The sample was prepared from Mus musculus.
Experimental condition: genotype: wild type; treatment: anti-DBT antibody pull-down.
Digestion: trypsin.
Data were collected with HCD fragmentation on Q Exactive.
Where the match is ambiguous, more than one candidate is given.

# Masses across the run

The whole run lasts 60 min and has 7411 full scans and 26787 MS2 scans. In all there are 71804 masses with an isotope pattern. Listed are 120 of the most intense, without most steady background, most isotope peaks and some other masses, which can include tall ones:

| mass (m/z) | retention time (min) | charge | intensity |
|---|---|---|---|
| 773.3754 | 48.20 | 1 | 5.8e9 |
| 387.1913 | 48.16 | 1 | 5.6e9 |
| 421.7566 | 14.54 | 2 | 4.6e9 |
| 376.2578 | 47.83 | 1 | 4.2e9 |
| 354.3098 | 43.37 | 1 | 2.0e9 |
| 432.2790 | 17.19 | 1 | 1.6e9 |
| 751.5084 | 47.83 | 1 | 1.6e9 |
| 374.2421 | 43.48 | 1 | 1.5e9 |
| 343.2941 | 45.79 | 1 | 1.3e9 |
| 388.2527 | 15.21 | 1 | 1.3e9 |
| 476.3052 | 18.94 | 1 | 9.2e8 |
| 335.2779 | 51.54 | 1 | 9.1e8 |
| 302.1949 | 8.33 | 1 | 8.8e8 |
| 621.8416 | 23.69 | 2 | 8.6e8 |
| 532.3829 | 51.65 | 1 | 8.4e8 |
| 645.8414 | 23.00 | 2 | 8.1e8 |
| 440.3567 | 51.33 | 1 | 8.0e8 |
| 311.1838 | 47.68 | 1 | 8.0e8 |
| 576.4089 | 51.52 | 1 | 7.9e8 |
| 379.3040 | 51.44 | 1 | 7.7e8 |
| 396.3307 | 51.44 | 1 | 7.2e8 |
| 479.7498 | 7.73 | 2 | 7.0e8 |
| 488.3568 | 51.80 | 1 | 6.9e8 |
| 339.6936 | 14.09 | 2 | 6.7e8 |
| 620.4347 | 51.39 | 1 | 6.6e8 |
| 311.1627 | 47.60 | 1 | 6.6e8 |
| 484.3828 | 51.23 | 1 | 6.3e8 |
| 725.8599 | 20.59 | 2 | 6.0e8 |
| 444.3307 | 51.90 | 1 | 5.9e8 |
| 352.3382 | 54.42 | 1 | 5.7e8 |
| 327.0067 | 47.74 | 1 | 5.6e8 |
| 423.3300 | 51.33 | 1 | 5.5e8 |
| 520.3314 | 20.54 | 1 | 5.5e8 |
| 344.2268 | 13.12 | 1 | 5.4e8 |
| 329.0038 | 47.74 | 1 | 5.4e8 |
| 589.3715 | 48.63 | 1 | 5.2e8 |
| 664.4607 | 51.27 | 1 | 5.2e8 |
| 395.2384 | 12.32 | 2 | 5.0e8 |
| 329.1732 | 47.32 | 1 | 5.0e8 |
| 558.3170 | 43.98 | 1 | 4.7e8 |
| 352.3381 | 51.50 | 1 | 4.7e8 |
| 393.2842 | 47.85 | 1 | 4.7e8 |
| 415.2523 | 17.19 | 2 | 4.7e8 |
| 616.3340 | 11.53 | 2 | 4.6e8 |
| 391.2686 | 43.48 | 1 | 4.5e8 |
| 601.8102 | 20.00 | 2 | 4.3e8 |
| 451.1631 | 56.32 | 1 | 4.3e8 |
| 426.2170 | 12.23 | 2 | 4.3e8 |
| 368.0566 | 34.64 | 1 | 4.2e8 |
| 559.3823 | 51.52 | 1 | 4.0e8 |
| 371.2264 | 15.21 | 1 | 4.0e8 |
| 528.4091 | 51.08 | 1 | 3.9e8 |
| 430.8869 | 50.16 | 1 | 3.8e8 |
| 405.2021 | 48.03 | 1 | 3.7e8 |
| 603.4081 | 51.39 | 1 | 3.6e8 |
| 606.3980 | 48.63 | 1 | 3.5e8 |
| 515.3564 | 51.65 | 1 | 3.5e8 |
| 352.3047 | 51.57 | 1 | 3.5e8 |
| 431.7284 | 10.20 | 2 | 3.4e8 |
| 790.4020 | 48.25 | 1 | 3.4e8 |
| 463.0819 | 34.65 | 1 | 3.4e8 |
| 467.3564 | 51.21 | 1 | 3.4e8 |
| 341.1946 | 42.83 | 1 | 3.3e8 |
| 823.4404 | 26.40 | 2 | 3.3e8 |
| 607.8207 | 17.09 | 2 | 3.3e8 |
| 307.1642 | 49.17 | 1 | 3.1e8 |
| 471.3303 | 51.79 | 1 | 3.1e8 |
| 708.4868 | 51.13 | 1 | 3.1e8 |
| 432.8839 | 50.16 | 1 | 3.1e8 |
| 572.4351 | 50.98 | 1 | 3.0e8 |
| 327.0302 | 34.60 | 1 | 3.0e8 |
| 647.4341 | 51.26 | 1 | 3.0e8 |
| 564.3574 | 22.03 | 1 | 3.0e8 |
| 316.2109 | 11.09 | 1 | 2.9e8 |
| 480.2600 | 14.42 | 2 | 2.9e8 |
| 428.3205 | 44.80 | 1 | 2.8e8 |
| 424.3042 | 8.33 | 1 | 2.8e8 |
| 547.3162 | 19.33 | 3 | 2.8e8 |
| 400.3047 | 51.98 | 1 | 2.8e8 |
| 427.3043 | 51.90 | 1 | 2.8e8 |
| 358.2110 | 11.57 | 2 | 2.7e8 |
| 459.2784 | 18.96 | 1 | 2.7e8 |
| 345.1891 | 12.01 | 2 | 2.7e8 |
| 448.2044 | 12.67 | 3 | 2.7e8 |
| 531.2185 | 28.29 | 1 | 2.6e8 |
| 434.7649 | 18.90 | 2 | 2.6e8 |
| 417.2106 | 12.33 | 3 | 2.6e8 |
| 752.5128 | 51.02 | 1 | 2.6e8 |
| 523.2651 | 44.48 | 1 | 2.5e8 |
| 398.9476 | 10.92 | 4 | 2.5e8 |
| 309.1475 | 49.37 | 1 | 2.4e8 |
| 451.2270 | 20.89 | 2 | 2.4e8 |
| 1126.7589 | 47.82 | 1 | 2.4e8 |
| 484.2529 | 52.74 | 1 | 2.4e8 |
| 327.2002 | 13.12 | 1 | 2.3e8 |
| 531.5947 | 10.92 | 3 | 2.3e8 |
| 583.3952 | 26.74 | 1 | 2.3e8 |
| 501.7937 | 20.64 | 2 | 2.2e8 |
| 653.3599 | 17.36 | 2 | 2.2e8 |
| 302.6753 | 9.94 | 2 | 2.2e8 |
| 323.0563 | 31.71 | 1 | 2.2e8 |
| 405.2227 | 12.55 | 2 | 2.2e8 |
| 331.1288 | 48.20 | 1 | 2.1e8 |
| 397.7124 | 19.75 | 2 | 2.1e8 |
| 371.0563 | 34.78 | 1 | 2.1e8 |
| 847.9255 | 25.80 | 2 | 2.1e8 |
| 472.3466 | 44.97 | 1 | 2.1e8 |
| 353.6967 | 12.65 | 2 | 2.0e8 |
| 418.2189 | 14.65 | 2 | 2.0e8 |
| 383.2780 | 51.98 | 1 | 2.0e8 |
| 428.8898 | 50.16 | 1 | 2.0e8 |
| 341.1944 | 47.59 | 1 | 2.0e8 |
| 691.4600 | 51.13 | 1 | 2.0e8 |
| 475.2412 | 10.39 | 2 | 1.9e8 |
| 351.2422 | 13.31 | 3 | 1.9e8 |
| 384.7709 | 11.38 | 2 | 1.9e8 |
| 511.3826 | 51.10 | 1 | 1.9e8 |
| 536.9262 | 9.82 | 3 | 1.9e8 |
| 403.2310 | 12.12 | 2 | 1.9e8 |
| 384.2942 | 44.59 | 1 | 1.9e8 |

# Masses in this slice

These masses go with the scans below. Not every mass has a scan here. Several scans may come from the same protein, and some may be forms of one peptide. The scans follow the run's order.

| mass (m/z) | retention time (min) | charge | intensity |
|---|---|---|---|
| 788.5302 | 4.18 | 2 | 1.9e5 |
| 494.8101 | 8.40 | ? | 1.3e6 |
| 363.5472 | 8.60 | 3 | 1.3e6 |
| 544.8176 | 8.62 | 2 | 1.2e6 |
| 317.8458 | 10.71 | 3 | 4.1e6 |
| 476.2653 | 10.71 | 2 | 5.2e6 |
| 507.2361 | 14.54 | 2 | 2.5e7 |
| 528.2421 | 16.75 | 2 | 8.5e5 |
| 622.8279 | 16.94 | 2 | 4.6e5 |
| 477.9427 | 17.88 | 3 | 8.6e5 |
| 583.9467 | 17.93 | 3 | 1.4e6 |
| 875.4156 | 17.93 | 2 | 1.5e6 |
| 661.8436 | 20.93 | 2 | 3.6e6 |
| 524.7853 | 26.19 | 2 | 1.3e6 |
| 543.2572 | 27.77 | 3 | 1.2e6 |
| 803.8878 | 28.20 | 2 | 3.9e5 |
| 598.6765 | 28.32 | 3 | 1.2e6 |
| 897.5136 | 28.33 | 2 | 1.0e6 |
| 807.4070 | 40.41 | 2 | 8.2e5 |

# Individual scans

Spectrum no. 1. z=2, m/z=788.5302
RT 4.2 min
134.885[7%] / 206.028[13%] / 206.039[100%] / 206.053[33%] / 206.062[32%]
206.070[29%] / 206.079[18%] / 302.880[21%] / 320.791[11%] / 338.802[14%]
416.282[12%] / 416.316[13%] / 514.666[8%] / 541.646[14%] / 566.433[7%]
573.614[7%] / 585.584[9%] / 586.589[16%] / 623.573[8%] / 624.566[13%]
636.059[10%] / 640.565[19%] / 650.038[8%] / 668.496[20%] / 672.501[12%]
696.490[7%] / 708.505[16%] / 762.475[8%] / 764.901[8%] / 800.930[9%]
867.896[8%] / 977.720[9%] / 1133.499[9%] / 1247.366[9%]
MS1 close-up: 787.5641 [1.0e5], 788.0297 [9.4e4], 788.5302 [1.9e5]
Proposed sequence: no confident match

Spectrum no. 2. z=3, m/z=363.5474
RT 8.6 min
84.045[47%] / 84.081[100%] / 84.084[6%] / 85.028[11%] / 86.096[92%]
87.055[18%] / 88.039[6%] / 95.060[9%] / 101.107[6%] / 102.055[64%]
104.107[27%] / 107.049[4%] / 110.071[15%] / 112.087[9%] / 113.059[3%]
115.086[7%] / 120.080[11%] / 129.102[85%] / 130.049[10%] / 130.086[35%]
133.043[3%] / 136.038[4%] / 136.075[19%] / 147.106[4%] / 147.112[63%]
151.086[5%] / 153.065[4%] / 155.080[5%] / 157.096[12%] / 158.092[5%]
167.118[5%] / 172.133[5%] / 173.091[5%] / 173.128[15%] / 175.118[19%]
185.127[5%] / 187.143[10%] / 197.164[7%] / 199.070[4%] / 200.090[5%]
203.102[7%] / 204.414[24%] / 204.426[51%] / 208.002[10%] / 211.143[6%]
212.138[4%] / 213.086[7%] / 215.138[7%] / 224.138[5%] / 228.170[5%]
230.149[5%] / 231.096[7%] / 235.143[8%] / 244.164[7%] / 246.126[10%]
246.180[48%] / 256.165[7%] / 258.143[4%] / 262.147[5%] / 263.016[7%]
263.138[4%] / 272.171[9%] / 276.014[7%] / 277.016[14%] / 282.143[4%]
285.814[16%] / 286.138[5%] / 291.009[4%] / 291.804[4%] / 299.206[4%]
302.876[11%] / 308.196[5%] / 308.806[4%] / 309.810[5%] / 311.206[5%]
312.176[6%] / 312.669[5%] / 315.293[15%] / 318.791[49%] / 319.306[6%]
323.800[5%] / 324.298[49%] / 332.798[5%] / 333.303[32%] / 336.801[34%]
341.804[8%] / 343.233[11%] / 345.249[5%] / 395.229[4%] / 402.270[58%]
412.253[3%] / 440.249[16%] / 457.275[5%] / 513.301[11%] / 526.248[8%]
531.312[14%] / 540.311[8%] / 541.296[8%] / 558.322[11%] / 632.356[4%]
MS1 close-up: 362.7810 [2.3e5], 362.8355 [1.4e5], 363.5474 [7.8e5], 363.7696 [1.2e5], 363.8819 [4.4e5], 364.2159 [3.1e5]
Proposed sequence: KTLNTEGVVK
Estimated confidence: secure
Other contenders: none in contention
Protein: Coagulation factor XIII A chain (F13a1, Q8BH61)
Annotation: [(84.08, "immonium K-NH3"), (86.10, "immonium L/I"), (129.10, "y1-H2O"), (102.06, "immonium E"), (147.11, "y1"), (402.27, "y4"), (246.18, "y2"), (84.05, "immonium E-H2O"), (130.09, "y1-NH3"), (87.06, "immonium N"), (440.25, "b4-NH3"), (173.13, "y3++"), (531.31, "y5"), (513.30, "y5-H2O"), (343.23, "b3"), (558.32, "b5"), (540.31, "b5-H2O"), (541.30, "b5-NH3"), (256.17, "int(GVV)"), (101.11, "a1"), (345.25, "y3"), (228.17, "y2-H2O"), (230.15, "b2"), (457.28, "b4"), (286.14, "int(EGV)"), (212.14, "b2-H2O"), (632.36, "y6")]

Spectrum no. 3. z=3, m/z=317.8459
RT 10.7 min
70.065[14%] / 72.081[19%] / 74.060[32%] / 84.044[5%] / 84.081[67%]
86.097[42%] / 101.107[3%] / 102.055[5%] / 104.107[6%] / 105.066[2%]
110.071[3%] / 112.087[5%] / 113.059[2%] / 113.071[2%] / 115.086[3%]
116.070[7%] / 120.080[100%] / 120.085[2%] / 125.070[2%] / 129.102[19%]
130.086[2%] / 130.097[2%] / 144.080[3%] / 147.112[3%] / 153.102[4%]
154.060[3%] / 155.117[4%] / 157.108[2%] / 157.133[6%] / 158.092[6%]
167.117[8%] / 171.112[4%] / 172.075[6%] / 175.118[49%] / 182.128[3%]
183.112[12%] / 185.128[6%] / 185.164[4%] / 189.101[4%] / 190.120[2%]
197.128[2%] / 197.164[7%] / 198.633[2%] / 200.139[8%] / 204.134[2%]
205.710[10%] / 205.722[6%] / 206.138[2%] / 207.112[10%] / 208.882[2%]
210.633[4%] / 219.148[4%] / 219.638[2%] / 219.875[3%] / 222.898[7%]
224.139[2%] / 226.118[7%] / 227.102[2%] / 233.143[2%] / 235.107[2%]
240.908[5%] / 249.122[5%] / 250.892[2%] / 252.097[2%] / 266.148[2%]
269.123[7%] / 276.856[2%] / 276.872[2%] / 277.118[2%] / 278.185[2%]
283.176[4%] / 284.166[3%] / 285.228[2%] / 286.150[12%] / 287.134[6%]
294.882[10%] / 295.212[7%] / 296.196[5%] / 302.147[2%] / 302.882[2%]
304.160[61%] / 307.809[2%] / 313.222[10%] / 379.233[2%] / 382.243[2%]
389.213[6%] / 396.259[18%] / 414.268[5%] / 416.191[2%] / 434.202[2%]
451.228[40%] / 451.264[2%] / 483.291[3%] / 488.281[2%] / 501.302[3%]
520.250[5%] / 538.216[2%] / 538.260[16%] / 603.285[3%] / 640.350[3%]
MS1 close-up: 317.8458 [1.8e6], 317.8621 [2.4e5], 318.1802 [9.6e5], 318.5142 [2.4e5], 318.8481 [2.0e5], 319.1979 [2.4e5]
Proposed sequence: KALTSFER
Estimated confidence: secure
Other contenders: none in contention
Protein: Trifunctional enzyme subunit alpha, mitochondrial (Hadha, Q8BMS1)
Annotation: [(120.08, "immonium F"), (84.08, "immonium K-NH3"), (304.16, "y2"), (175.12, "y1"), (86.10, "immonium L/I"), (451.23, "y3"), (74.06, "immonium T"), (396.26, "b4-H2O"), (538.26, "y4"), (286.15, "y2-H2O"), (183.11, "b2-NH3"), (207.11, "int(SF-CO)"), (313.22, "b3"), (200.14, "b2"), (295.21, "b3-H2O"), (226.12, "y3++"), (158.09, "y1-NH3"), (185.13, "int(AL)"), (287.13, "y2-NH3"), (157.13, "int(AL-CO)"), (389.21, "b7++"), (296.20, "b3-NH3"), (84.04, "immonium E-H2O"), (520.25, "y4-H2O"), (102.06, "immonium E"), (112.09, "immonium R-NH3"), (414.27, "b4"), (249.12, "int(FE-CO)"), (182.13, "b2-H2O"), (101.11, "a1"), (501.30, "b5"), (483.29, "b5-H2O"), (235.11, "int(SF)"), (198.63, "b4-H2O++"), (285.23, "a3"), (157.11, "y1-H2O"), (434.20, "y3-NH3"), (277.12, "int(FE)")]

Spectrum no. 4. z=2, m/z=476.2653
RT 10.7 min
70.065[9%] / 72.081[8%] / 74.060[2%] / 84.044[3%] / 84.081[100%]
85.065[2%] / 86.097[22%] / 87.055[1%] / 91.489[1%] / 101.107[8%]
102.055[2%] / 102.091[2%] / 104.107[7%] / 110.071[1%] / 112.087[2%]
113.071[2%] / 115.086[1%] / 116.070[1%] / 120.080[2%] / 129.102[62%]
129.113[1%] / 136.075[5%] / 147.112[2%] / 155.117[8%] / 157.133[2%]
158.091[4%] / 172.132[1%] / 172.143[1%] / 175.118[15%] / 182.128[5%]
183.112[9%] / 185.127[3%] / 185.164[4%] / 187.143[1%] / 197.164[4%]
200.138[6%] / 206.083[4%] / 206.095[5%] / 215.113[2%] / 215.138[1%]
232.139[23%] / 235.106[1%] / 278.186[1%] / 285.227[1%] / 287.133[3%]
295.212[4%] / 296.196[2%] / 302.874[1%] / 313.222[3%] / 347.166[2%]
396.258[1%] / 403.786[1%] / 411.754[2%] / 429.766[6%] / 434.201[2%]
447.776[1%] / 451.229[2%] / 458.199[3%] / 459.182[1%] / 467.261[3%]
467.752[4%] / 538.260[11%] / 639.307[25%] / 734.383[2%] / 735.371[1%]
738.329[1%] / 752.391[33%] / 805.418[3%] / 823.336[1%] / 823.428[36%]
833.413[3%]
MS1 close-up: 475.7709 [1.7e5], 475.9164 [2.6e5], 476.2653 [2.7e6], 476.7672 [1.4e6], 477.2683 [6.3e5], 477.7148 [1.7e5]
Same neutral mass as scan 3, at another charge and at about the same time. Shared peaks include scan 3's b2, b3, y1, y3 and y4.
Proposed sequence: KALTSFER
Estimated confidence: secure
Other contenders: none in contention
Protein: Trifunctional enzyme subunit alpha, mitochondrial (Hadha, Q8BMS1)
Annotation: [(84.08, "immonium K-NH3"), (823.43, "y7"), (752.39, "y6"), (639.31, "y5"), (86.10, "immonium L/I"), (175.12, "y1"), (538.26, "y4"), (183.11, "b2-NH3"), (101.11, "a1"), (200.14, "b2"), (182.13, "b2-H2O"), (295.21, "b3-H2O"), (467.75, "precursor-NH3++"), (158.09, "y1-NH3"), (805.42, "y7-H2O"), (313.22, "b3"), (287.13, "y2-NH3"), (185.13, "int(AL)"), (84.04, "immonium E-H2O"), (467.26, "precursor-H2O++"), (451.23, "y3"), (296.20, "b3-NH3"), (120.08, "immonium F"), (734.38, "y6-H2O"), (434.20, "y3-NH3"), (112.09, "immonium R-NH3"), (102.06, "immonium E"), (157.13, "int(AL-CO)"), (74.06, "immonium T"), (187.14, "int(LT-CO)"), (215.14, "int(LT)"), (735.37, "y6-NH3"), (396.26, "b4-H2O"), (129.11, "immonium R"), (285.23, "a3"), (172.14, "a2"), (235.11, "int(SF)")]

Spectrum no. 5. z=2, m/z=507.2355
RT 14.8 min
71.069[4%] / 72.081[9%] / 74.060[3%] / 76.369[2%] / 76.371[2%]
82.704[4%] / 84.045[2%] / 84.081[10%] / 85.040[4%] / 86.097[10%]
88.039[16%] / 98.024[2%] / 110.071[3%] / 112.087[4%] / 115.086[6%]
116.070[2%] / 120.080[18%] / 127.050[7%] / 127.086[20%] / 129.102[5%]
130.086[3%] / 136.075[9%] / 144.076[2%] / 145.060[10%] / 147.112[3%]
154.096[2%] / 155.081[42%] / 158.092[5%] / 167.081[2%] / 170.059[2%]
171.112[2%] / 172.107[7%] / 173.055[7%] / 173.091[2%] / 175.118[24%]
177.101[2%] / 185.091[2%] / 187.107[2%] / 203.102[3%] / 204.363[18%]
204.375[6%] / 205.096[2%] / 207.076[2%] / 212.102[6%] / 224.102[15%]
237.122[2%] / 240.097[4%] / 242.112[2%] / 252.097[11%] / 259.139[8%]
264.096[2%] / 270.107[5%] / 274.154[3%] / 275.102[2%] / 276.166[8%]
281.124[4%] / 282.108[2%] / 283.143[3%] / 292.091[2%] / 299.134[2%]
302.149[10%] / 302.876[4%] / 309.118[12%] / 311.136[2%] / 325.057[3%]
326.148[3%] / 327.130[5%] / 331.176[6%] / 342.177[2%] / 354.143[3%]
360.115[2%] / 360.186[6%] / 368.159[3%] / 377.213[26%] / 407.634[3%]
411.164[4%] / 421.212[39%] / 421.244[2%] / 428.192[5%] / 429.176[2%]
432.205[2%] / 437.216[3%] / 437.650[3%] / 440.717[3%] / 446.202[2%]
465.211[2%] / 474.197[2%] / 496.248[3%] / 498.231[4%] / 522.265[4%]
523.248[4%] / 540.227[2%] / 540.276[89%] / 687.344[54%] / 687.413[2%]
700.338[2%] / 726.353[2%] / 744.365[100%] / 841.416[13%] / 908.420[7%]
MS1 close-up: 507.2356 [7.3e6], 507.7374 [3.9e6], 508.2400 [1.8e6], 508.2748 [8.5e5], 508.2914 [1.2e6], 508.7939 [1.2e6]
Proposed sequence: DGPGFYTTR
Estimated confidence: secure
Other contenders: none in contention
Protein: Trifunctional enzyme subunit alpha, mitochondrial (Hadha, Q8BMS1)
Annotation: [(744.37, "y6"), (540.28, "y4"), (687.34, "y5"), (155.08, "int(GP)"), (421.21, "y7++"), (377.21, "y3"), (175.12, "y1"), (127.09, "int(GP-CO)"), (120.08, "immonium F"), (88.04, "a1"), (841.42, "y7"), (309.12, "b4-H2O"), (252.10, "b3-H2O"), (145.06, "a2"), (302.15, "int(PGF)"), (136.08, "immonium Y"), (276.17, "y2"), (259.14, "y2-NH3"), (173.06, "b2"), (360.19, "y3-NH3"), (212.10, "int(GPG)"), (327.13, "b4"), (270.11, "b3"), (158.09, "y1-NH3"), (523.25, "y4-NH3"), (498.23, "precursor-H2O++"), (522.27, "y4-H2O"), (112.09, "immonium R-NH3"), (203.10, "int(TT)"), (440.72, "y8-H2O++"), (74.06, "immonium T"), (283.14, "int(FY-CO)"), (368.16, "int(GFY)"), (465.21, "int(PGFY)"), (474.20, "b5"), (726.35, "y6-H2O"), (177.10, "int(GF-CO)"), (185.09, "int(TT-H2O)"), (205.10, "int(GF)"), (242.11, "a3"), (311.14, "int(FY)"), (446.20, "a5"), (299.13, "a4")]

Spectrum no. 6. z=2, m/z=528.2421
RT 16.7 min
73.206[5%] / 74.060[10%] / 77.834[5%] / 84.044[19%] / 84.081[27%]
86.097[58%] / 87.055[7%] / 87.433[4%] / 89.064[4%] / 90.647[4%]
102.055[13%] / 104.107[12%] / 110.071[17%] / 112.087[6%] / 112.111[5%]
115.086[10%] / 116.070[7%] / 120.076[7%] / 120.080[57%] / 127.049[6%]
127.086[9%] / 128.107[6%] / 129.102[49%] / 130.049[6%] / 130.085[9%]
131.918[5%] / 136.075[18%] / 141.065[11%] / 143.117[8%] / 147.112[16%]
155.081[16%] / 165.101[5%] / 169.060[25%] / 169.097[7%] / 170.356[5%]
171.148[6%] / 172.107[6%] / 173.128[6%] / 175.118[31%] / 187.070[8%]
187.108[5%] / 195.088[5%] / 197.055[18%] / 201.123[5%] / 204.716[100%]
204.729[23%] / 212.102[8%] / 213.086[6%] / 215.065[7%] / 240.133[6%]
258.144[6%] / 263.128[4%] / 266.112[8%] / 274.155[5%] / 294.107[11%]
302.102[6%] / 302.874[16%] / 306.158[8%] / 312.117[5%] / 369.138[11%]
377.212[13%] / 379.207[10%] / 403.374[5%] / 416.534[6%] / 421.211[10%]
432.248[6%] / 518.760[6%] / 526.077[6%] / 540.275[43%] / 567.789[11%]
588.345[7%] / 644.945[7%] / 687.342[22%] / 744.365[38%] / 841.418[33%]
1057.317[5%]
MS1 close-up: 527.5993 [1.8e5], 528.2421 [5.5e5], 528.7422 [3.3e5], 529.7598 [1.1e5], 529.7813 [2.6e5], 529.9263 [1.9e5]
Compared with scan 5, this peptide measures about 42.01 Da heavier. Recurring here: scan 5's y1, y3, y4, y5, y6, y7 and y7++. Shifted by that mass: that scan's b2 to 215.07, b3 to 312.12, b4 to 369.14.
Proposed sequence: [+42.0106]-DGPGFYTTR
Estimated confidence: favoured
Other contenders: none in contention
Protein: Trifunctional enzyme subunit alpha, mitochondrial (Hadha, Q8BMS1), if the peptide is right
Annotation: [(120.08, "immonium F"), (540.28, "y4"), (744.37, "y6"), (841.42, "y7"), (175.12, "y1"), (687.34, "y5"), (136.08, "immonium Y"), (197.06, "b2-H2O"), (377.21, "y3"), (294.11, "b3-H2O"), (369.14, "b4"), (74.06, "immonium T"), (421.21, "y7++"), (212.10, "int(GPG)"), (187.07, "a2"), (215.07, "b2"), (112.09, "immonium R-NH3"), (130.05, "a1"), (312.12, "b3")]

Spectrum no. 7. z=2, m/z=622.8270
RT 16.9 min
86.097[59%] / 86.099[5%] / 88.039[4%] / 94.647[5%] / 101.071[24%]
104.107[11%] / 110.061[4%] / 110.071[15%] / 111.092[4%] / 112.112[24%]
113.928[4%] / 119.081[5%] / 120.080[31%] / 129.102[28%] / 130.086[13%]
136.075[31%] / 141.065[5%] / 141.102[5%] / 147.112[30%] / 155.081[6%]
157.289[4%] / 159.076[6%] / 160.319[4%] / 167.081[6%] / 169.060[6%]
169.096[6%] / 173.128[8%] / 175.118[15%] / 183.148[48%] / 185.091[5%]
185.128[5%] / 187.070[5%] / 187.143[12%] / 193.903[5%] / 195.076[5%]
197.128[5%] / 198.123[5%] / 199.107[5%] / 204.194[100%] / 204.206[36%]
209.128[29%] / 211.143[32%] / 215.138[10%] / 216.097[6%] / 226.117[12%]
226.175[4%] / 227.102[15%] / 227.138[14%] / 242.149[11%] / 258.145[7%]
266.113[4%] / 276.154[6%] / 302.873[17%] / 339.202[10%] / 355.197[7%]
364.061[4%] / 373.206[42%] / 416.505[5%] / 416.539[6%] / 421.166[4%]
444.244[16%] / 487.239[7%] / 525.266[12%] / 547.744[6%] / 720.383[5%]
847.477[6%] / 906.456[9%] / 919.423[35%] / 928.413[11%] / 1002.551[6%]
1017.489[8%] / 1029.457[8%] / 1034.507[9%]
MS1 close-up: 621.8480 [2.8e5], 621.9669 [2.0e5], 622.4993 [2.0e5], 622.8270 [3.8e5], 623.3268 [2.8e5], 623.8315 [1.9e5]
Proposed sequence: [+26.0157]-LAQGEYIAPEK
Estimated confidence: probable
Other contenders: none in contention
Protein: Long-chain-fatty-acid--CoA ligase 1 (Acsl1, P41216) (or a close relative)
Annotation: [(86.10, "immonium L/I"), (183.15, "a2"), (373.21, "y3"), (211.14, "b2"), (136.08, "immonium Y"), (147.11, "y1"), (129.10, "y1-H2O"), (112.11, "a1"), (101.07, "immonium Q"), (444.24, "y4"), (130.09, "y1-NH3"), (525.27, "b5"), (339.20, "b3"), (906.46, "y8"), (1034.51, "y9"), (1017.49, "y9-NH3"), (258.15, "y2-H2O"), (355.20, "y3-H2O"), (276.15, "y2"), (720.38, "y6")]

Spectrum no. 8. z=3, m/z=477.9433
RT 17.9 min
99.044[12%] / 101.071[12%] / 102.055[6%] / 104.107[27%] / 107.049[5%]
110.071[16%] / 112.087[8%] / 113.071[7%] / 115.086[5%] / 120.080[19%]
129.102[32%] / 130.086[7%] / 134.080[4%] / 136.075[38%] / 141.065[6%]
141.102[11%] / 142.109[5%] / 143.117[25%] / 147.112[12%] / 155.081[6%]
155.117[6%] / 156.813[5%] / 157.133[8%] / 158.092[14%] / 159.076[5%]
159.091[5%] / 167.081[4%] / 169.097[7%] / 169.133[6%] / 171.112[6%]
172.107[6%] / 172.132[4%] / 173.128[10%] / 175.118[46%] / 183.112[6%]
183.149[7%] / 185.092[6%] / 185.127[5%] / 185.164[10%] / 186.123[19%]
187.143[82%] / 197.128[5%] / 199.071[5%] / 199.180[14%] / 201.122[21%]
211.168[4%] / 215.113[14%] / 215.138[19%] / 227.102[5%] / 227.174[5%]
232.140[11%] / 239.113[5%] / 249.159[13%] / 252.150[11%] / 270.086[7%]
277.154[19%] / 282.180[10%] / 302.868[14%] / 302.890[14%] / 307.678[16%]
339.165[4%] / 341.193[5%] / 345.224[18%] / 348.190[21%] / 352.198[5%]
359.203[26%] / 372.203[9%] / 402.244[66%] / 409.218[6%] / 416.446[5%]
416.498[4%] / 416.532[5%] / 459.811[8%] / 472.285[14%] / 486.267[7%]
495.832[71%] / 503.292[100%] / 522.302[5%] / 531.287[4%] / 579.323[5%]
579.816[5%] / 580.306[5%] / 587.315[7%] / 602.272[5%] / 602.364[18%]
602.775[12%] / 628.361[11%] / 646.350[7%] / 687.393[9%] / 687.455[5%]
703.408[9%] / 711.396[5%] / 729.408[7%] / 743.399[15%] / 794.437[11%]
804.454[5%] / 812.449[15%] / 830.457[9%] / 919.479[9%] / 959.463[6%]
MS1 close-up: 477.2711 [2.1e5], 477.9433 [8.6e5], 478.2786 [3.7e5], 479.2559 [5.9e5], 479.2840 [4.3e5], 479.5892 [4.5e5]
Proposed sequence: TLLK[+57.0215]DTTVTGLGR
Estimated confidence: favoured
Other contenders: none in contention
Protein: Trifunctional enzyme subunit alpha, mitochondrial (Hadha, Q8BMS1), if the peptide is right
Annotation: [(503.29, "y5"), (187.14, "a2"), (402.24, "y4"), (175.12, "y1"), (215.14, "b2"), (602.36, "y6"), (345.22, "y3"), (812.45, "b7-H2O"), (158.09, "y1-NH3"), (215.11, "y2-NH3"), (252.15, "y5++"), (232.14, "y2"), (628.36, "b5"), (703.41, "y7"), (919.48, "y9"), (830.46, "b7"), (112.09, "immonium R-NH3"), (486.27, "y5-NH3"), (729.41, "b6"), (711.40, "b6-H2O"), (197.13, "b2-H2O"), (804.45, "y8")]

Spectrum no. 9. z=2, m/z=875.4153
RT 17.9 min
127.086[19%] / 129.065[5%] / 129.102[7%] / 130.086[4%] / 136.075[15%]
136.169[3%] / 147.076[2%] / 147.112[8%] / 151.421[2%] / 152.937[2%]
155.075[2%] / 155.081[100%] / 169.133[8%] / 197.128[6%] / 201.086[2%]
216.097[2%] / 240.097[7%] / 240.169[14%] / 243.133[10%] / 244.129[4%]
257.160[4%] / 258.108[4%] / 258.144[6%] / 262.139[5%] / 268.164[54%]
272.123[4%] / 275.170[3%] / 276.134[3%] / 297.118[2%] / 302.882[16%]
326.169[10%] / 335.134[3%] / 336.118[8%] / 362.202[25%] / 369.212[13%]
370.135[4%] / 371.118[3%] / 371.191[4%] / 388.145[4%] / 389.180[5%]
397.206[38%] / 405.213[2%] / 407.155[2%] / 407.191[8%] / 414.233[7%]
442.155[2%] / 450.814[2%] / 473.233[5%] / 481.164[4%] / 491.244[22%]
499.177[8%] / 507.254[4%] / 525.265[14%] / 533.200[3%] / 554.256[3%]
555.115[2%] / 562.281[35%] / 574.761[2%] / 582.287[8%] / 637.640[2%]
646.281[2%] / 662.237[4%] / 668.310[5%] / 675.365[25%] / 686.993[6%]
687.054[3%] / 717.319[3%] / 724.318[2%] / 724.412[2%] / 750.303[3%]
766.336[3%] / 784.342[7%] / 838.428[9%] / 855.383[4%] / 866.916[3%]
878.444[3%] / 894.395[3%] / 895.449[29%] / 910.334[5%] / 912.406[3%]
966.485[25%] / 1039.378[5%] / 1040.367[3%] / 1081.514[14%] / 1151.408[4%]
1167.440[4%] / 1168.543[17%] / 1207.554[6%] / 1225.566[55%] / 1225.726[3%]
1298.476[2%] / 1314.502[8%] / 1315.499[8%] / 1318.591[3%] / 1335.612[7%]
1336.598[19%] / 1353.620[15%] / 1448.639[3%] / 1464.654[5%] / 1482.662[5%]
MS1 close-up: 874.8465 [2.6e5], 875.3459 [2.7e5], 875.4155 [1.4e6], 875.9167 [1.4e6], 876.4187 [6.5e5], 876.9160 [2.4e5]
Proposed sequence: [+26.0157]-AGLEQGSDAGYLAESQK
Estimated confidence: probable
Other contenders: none in contention
Protein: Trifunctional enzyme subunit alpha, mitochondrial (Hadha, Q8BMS1)
Annotation: [(155.08, "b2"), (1225.57, "y12"), (268.16, "b3"), (397.21, "b4"), (562.28, "y5"), (895.45, "y8"), (675.37, "y6"), (362.20, "y3"), (966.49, "y9"), (491.24, "y4"), (1336.60, "y13-NH3"), (127.09, "a2"), (1168.54, "y11"), (136.08, "immonium Y"), (1353.62, "y13"), (240.17, "a3"), (525.27, "b5"), (1081.51, "y10"), (369.21, "a4"), (243.13, "int(LE)"), (838.43, "y7"), (582.29, "b6"), (147.11, "y1"), (240.10, "int(EQ-H2O)"), (1335.61, "y13-H2O"), (129.10, "y1-H2O"), (784.34, "b8"), (1207.55, "y12-H2O"), (258.14, "y2-NH3"), (473.23, "y4-H2O"), (1482.66, "y14"), (1464.65, "y14-H2O"), (668.31, "y13-H2O++"), (129.07, "int(AG)"), (258.11, "int(EQ)"), (507.25, "b5-H2O"), (388.15, "int(QGSD)"), (130.09, "y1-NH3"), (371.19, "int(LEQ)"), (855.38, "b9"), (257.16, "y2-H2O"), (912.41, "b10"), (275.17, "y2"), (766.34, "b8-H2O"), (894.40, "b10-H2O"), (407.16, "int(DAGY)"), (405.21, "int(AGYL)"), (216.10, "int(SQ)"), (201.09, "int(AE)")]

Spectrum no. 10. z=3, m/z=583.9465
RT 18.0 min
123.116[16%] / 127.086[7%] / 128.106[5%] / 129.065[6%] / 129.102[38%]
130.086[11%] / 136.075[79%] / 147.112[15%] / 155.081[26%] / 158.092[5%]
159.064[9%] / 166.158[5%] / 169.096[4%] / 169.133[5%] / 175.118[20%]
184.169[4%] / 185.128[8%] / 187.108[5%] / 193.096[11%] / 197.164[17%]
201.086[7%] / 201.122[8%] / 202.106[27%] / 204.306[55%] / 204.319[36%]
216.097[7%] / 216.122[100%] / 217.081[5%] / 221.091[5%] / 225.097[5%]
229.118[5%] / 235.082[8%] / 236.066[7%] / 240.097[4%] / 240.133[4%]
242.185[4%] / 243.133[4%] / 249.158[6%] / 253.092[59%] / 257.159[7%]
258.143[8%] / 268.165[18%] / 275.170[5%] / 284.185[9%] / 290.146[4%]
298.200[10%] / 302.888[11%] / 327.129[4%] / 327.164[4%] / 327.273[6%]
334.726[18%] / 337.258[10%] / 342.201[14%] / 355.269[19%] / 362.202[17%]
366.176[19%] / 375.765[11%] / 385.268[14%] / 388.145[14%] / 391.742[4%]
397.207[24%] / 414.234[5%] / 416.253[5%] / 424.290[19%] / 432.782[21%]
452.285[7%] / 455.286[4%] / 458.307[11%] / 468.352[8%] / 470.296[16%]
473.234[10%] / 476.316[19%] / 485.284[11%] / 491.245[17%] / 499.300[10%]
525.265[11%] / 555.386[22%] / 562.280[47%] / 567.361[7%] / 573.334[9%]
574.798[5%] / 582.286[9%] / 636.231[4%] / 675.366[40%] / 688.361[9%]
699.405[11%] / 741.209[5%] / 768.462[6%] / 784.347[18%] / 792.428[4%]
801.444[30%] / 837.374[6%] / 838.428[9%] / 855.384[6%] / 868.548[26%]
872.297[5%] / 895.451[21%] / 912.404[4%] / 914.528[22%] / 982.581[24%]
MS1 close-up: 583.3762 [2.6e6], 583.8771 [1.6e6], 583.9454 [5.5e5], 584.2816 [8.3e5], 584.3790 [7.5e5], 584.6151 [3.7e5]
The same neutral mass as scan 9, in a different charge state and at about the same time. Shared peaks include that scan's y1, y2, y3, y4, y5, y6, y7 and y8.
Proposed sequence: [+26.0157]-AGLEQGSDAGYLAESQK
Estimated confidence: probable
Other contenders: none in contention
Protein: Trifunctional enzyme subunit alpha, mitochondrial (Hadha, Q8BMS1)
Annotation: [(136.08, "immonium Y"), (562.28, "y5"), (675.37, "y6"), (129.10, "y1-H2O"), (155.08, "b2"), (397.21, "b4"), (895.45, "y8"), (268.17, "b3"), (784.35, "b8"), (362.20, "y3"), (491.25, "y4"), (147.11, "y1"), (388.15, "int(QGSD)"), (130.09, "y1-NH3"), (525.27, "b5"), (473.23, "y4-H2O"), (582.29, "b6"), (838.43, "y7"), (258.14, "y2-NH3"), (127.09, "a2"), (257.16, "y2-H2O"), (855.38, "b9"), (837.37, "b9-H2O"), (275.17, "y2"), (912.40, "b10")]

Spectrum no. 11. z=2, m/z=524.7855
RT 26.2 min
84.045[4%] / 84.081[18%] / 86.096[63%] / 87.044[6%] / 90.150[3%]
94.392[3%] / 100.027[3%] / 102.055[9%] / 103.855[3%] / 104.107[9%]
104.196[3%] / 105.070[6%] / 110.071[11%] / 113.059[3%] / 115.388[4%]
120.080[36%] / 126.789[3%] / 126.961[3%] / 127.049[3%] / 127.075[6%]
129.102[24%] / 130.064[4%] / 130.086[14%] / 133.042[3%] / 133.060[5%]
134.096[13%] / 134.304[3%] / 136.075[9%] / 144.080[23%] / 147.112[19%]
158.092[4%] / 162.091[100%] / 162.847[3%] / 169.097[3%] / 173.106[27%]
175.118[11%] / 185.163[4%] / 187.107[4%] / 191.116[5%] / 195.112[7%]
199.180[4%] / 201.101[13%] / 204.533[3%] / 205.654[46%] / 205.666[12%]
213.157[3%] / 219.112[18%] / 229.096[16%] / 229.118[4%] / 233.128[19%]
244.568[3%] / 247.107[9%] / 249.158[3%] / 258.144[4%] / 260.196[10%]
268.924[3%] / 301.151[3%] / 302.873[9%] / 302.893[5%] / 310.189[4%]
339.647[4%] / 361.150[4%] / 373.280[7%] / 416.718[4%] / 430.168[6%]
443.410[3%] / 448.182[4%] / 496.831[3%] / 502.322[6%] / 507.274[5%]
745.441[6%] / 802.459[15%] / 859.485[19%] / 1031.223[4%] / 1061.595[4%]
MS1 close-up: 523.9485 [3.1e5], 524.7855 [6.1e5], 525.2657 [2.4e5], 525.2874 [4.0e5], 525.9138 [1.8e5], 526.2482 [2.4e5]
Proposed sequence: [+42.0106]-FGGGSVELLK
Estimated confidence: probable
Other contenders: none in contention
Protein: Trifunctional enzyme subunit alpha, mitochondrial (Hadha, Q8BMS1)
Annotation: [(162.09, "a1"), (86.10, "immonium L/I"), (120.08, "immonium F"), (129.10, "y1-H2O"), (859.49, "y9"), (147.11, "y1"), (84.08, "immonium K-NH3"), (219.11, "a2"), (229.10, "b2-H2O"), (802.46, "y8"), (130.09, "y1-NH3"), (260.20, "y2"), (247.11, "b2"), (102.06, "immonium E"), (373.28, "y3"), (502.32, "y4"), (430.17, "b5-H2O"), (745.44, "y7"), (187.11, "int(SV)"), (448.18, "b5"), (361.15, "b4"), (84.05, "immonium E-H2O"), (229.12, "int(VE)"), (169.10, "int(SV-H2O)"), (301.15, "int(GGSV)")]

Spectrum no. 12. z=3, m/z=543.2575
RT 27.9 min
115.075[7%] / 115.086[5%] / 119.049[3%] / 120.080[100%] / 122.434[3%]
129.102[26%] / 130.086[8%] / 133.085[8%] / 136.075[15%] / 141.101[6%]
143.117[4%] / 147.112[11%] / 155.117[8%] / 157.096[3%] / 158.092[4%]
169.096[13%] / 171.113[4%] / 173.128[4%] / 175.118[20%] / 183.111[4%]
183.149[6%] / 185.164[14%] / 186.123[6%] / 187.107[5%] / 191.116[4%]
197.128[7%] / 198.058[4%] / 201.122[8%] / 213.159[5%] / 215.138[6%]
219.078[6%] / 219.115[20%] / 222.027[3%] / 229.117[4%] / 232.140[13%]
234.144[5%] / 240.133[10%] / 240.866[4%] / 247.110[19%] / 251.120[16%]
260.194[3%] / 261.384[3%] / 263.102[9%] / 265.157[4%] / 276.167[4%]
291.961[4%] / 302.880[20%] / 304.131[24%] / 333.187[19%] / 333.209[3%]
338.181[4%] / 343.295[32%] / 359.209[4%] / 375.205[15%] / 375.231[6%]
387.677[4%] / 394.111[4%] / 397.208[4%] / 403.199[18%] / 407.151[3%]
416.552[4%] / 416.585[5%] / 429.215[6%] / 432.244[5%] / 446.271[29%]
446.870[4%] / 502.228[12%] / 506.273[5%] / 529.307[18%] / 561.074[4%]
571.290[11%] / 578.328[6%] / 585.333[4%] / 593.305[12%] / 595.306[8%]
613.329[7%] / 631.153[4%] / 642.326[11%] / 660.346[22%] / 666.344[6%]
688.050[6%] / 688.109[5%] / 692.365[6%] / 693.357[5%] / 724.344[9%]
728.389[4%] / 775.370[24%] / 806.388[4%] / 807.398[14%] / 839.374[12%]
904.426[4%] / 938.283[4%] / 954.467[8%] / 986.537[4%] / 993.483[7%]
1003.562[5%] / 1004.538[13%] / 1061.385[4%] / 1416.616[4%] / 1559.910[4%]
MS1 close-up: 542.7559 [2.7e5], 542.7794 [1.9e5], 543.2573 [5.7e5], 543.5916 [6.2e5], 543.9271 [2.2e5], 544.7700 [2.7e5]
Proposed sequence: M[+15.9949]VGVPAAFDMM[+15.9949]LTGR
Estimated confidence: secure
Other contenders: none in contention
Protein: Trifunctional enzyme subunit alpha, mitochondrial (Hadha, Q8BMS1)
Annotation: [(120.08, "immonium F"), (446.27, "y4"), (775.37, "y7-CH4SO"), (304.13, "b3"), (660.35, "y6-CH4SO"), (175.12, "y1"), (219.12, "a2"), (333.19, "y3"), (247.11, "b2"), (529.31, "y5-CH4SO"), (403.20, "b4"), (375.21, "a4"), (232.14, "y2"), (593.31, "y5"), (502.23, "int(PAAFD)"), (839.37, "y7"), (642.33, "b7"), (571.29, "b6"), (240.13, "b3-CH4SO"), (724.34, "y6"), (993.48, "y9-CH4SO"), (578.33, "b7-CH4SO"), (394.11, "int(DMM[+15.9949])"), (183.11, "b2-CH4SO"), (158.09, "y1-NH3"), (904.43, "b9")]

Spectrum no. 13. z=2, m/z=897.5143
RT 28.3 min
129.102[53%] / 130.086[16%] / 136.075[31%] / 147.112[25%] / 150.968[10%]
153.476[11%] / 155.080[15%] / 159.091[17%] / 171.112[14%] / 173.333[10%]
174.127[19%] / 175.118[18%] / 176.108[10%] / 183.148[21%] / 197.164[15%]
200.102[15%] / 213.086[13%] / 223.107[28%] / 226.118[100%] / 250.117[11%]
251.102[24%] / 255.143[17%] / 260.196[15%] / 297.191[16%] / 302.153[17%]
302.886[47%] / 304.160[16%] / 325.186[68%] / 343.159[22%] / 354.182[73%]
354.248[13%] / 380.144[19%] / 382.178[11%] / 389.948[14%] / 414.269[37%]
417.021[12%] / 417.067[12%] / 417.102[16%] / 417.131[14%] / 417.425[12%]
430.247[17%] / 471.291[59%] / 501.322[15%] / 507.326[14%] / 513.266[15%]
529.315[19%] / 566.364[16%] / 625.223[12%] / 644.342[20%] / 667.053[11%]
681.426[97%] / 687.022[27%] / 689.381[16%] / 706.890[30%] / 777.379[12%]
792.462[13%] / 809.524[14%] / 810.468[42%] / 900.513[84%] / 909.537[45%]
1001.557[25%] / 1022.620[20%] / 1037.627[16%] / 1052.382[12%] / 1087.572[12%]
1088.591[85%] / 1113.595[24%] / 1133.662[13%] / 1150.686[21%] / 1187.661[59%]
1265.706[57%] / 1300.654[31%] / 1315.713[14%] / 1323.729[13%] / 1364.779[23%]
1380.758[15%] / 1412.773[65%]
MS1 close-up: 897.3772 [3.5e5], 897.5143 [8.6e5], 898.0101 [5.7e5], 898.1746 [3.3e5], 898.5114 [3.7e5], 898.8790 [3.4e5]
Proposed sequence: KMGLVDQLVEPLGPGIK
Estimated confidence: secure
Other contenders: none in contention
Protein: Trifunctional enzyme subunit alpha, mitochondrial (Hadha, Q8BMS1)
Annotation: [(681.43, "y7"), (325.19, "int(LGPG)"), (471.29, "y5"), (1265.71, "y12"), (129.10, "y1-H2O"), (909.54, "y9"), (810.47, "y8"), (414.27, "y4"), (147.11, "y1"), (1113.60, "b10"), (1364.78, "y13"), (343.16, "int(VDQ)"), (1150.69, "y11"), (1022.62, "y10"), (644.34, "b6"), (529.32, "b5"), (302.15, "int(MGL)"), (430.25, "b4"), (130.09, "y1-NH3"), (501.32, "a5"), (1380.76, "b13"), (260.20, "y2"), (1133.66, "y11-NH3"), (1323.73, "b12"), (792.46, "y8-H2O")]

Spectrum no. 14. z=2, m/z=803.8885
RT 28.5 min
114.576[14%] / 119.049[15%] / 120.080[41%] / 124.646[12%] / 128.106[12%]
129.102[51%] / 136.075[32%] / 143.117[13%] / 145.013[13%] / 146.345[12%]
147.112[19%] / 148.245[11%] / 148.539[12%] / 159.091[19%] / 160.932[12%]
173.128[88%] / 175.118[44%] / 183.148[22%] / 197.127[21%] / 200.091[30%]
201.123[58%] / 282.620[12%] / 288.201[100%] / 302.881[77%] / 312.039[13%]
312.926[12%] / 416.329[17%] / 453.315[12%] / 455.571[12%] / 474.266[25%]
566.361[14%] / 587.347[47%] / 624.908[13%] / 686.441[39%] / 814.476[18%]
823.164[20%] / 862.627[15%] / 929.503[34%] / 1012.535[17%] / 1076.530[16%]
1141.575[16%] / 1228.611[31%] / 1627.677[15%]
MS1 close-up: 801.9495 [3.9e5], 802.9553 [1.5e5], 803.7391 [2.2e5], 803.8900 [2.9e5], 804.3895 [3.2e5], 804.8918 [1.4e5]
Proposed sequence: SLNSEM[+15.9949]DNILAN[+0.9840]LR
Estimated confidence: secure
Other contenders: none in contention
Protein: Trifunctional enzyme subunit alpha, mitochondrial (Hadha, Q8BMS1)
Annotation: [(288.20, "y2"), (173.13, "a2"), (201.12, "b2"), (587.35, "y5"), (175.12, "y1"), (929.50, "y8"), (1228.61, "y11-CH4SO"), (474.27, "y4"), (814.48, "y7"), (1012.54, "y9-CH4SO"), (1141.58, "y10-CH4SO"), (1076.53, "y9")]

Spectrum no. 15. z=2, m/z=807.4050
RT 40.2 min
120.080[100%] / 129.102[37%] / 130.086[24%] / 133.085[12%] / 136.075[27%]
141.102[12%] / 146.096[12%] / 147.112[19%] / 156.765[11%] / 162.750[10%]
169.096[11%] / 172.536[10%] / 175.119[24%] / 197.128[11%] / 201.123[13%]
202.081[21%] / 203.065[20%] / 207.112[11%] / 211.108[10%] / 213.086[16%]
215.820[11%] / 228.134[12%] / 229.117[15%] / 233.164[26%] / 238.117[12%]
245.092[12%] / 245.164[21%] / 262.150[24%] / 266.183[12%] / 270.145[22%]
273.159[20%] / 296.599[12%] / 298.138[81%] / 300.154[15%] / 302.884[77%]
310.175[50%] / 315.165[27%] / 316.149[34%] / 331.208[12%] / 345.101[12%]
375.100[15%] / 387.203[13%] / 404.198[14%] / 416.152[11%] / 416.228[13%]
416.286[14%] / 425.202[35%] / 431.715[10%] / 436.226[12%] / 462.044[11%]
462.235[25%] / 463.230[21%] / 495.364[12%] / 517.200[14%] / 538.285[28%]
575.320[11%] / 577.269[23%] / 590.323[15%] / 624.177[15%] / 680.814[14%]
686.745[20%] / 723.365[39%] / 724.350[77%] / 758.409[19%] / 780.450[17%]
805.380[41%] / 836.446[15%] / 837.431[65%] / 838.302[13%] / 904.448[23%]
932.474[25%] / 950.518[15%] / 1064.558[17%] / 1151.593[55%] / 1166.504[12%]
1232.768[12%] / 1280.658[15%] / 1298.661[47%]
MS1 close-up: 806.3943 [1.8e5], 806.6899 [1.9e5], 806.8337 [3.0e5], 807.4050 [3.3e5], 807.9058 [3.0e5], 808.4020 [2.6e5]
Proposed sequence: DSIFSNLIGQ[+0.9840]LDYK
Estimated confidence: probable
Other contenders: none in contention
Protein: Trifunctional enzyme subunit alpha, mitochondrial (Hadha, Q8BMS1)
Annotation: [(120.08, "immonium F"), (298.14, "b3-H2O"), (724.35, "y6"), (837.43, "y7"), (1151.59, "y10"), (310.18, "y2"), (1298.66, "y11"), (129.10, "y1-H2O"), (425.20, "y3"), (316.15, "b3"), (538.29, "y4"), (315.17, "int(SNL)"), (136.08, "immonium Y"), (462.24, "int(IFSN)"), (130.09, "y1-NH3"), (202.08, "int(SN)"), (203.07, "b2"), (147.11, "y1"), (1064.56, "y9"), (950.52, "y8"), (300.15, "int(IGQ[+0.9840])"), (1280.66, "y11-H2O"), (229.12, "int(LD)"), (201.12, "int(SI)"), (228.13, "int(NL)")]

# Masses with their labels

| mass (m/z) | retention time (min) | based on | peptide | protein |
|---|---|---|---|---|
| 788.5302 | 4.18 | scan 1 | unlabelled | - |
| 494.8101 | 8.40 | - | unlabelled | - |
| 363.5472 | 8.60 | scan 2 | KTLNTEGVVK | F13a1 |
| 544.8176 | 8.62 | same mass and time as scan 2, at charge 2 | KTLNTEGVVK | F13a1 |
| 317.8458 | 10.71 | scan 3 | KALTSFER | Hadha |
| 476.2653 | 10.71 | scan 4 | KALTSFER | Hadha |
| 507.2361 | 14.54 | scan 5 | DGPGFYTTR | Hadha |
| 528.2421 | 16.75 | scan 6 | [+42.0106]-DGPGFYTTR (uncertain) | Hadha, if the peptide is right |
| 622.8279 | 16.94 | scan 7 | [+26.0157]-LAQGEYIAPEK | Acsl1 (or a close relative) |
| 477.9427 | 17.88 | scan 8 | TLLK[+57.0215]DTTVTGLGR (uncertain) | Hadha, if the peptide is right |
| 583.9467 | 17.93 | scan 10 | [+26.0157]-AGLEQGSDAGYLAESQK | Hadha |
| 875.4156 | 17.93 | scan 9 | [+26.0157]-AGLEQGSDAGYLAESQK | Hadha |
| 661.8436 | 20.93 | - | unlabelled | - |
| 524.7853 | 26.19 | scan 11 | [+42.0106]-FGGGSVELLK | Hadha |
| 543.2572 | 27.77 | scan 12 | M[+15.9949]VGVPAAFDMM[+15.9949]LTGR | Hadha |
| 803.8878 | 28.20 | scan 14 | SLNSEM[+15.9949]DNILAN[+0.9840]LR | Hadha |
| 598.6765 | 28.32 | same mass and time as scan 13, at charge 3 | KMGLVDQLVEPLGPGIK | Hadha |
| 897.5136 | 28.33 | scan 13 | KMGLVDQLVEPLGPGIK | Hadha |
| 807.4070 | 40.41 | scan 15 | DSIFSNLIGQ[+0.9840]LDYK | Hadha |

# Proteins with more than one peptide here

- Scans 3, 4, 5, 9, 10, 11, 12, 13, 14 and 15: 8 peptides of Trifunctional enzyme subunit alpha, mitochondrial (Hadha, Q8BMS1). These scans cover residues 191-205, 214-230, 310-326, 415-436, 541-549, 611-620 and 647-660 of its 763 residues. Scans 6 and 8 may belong here too.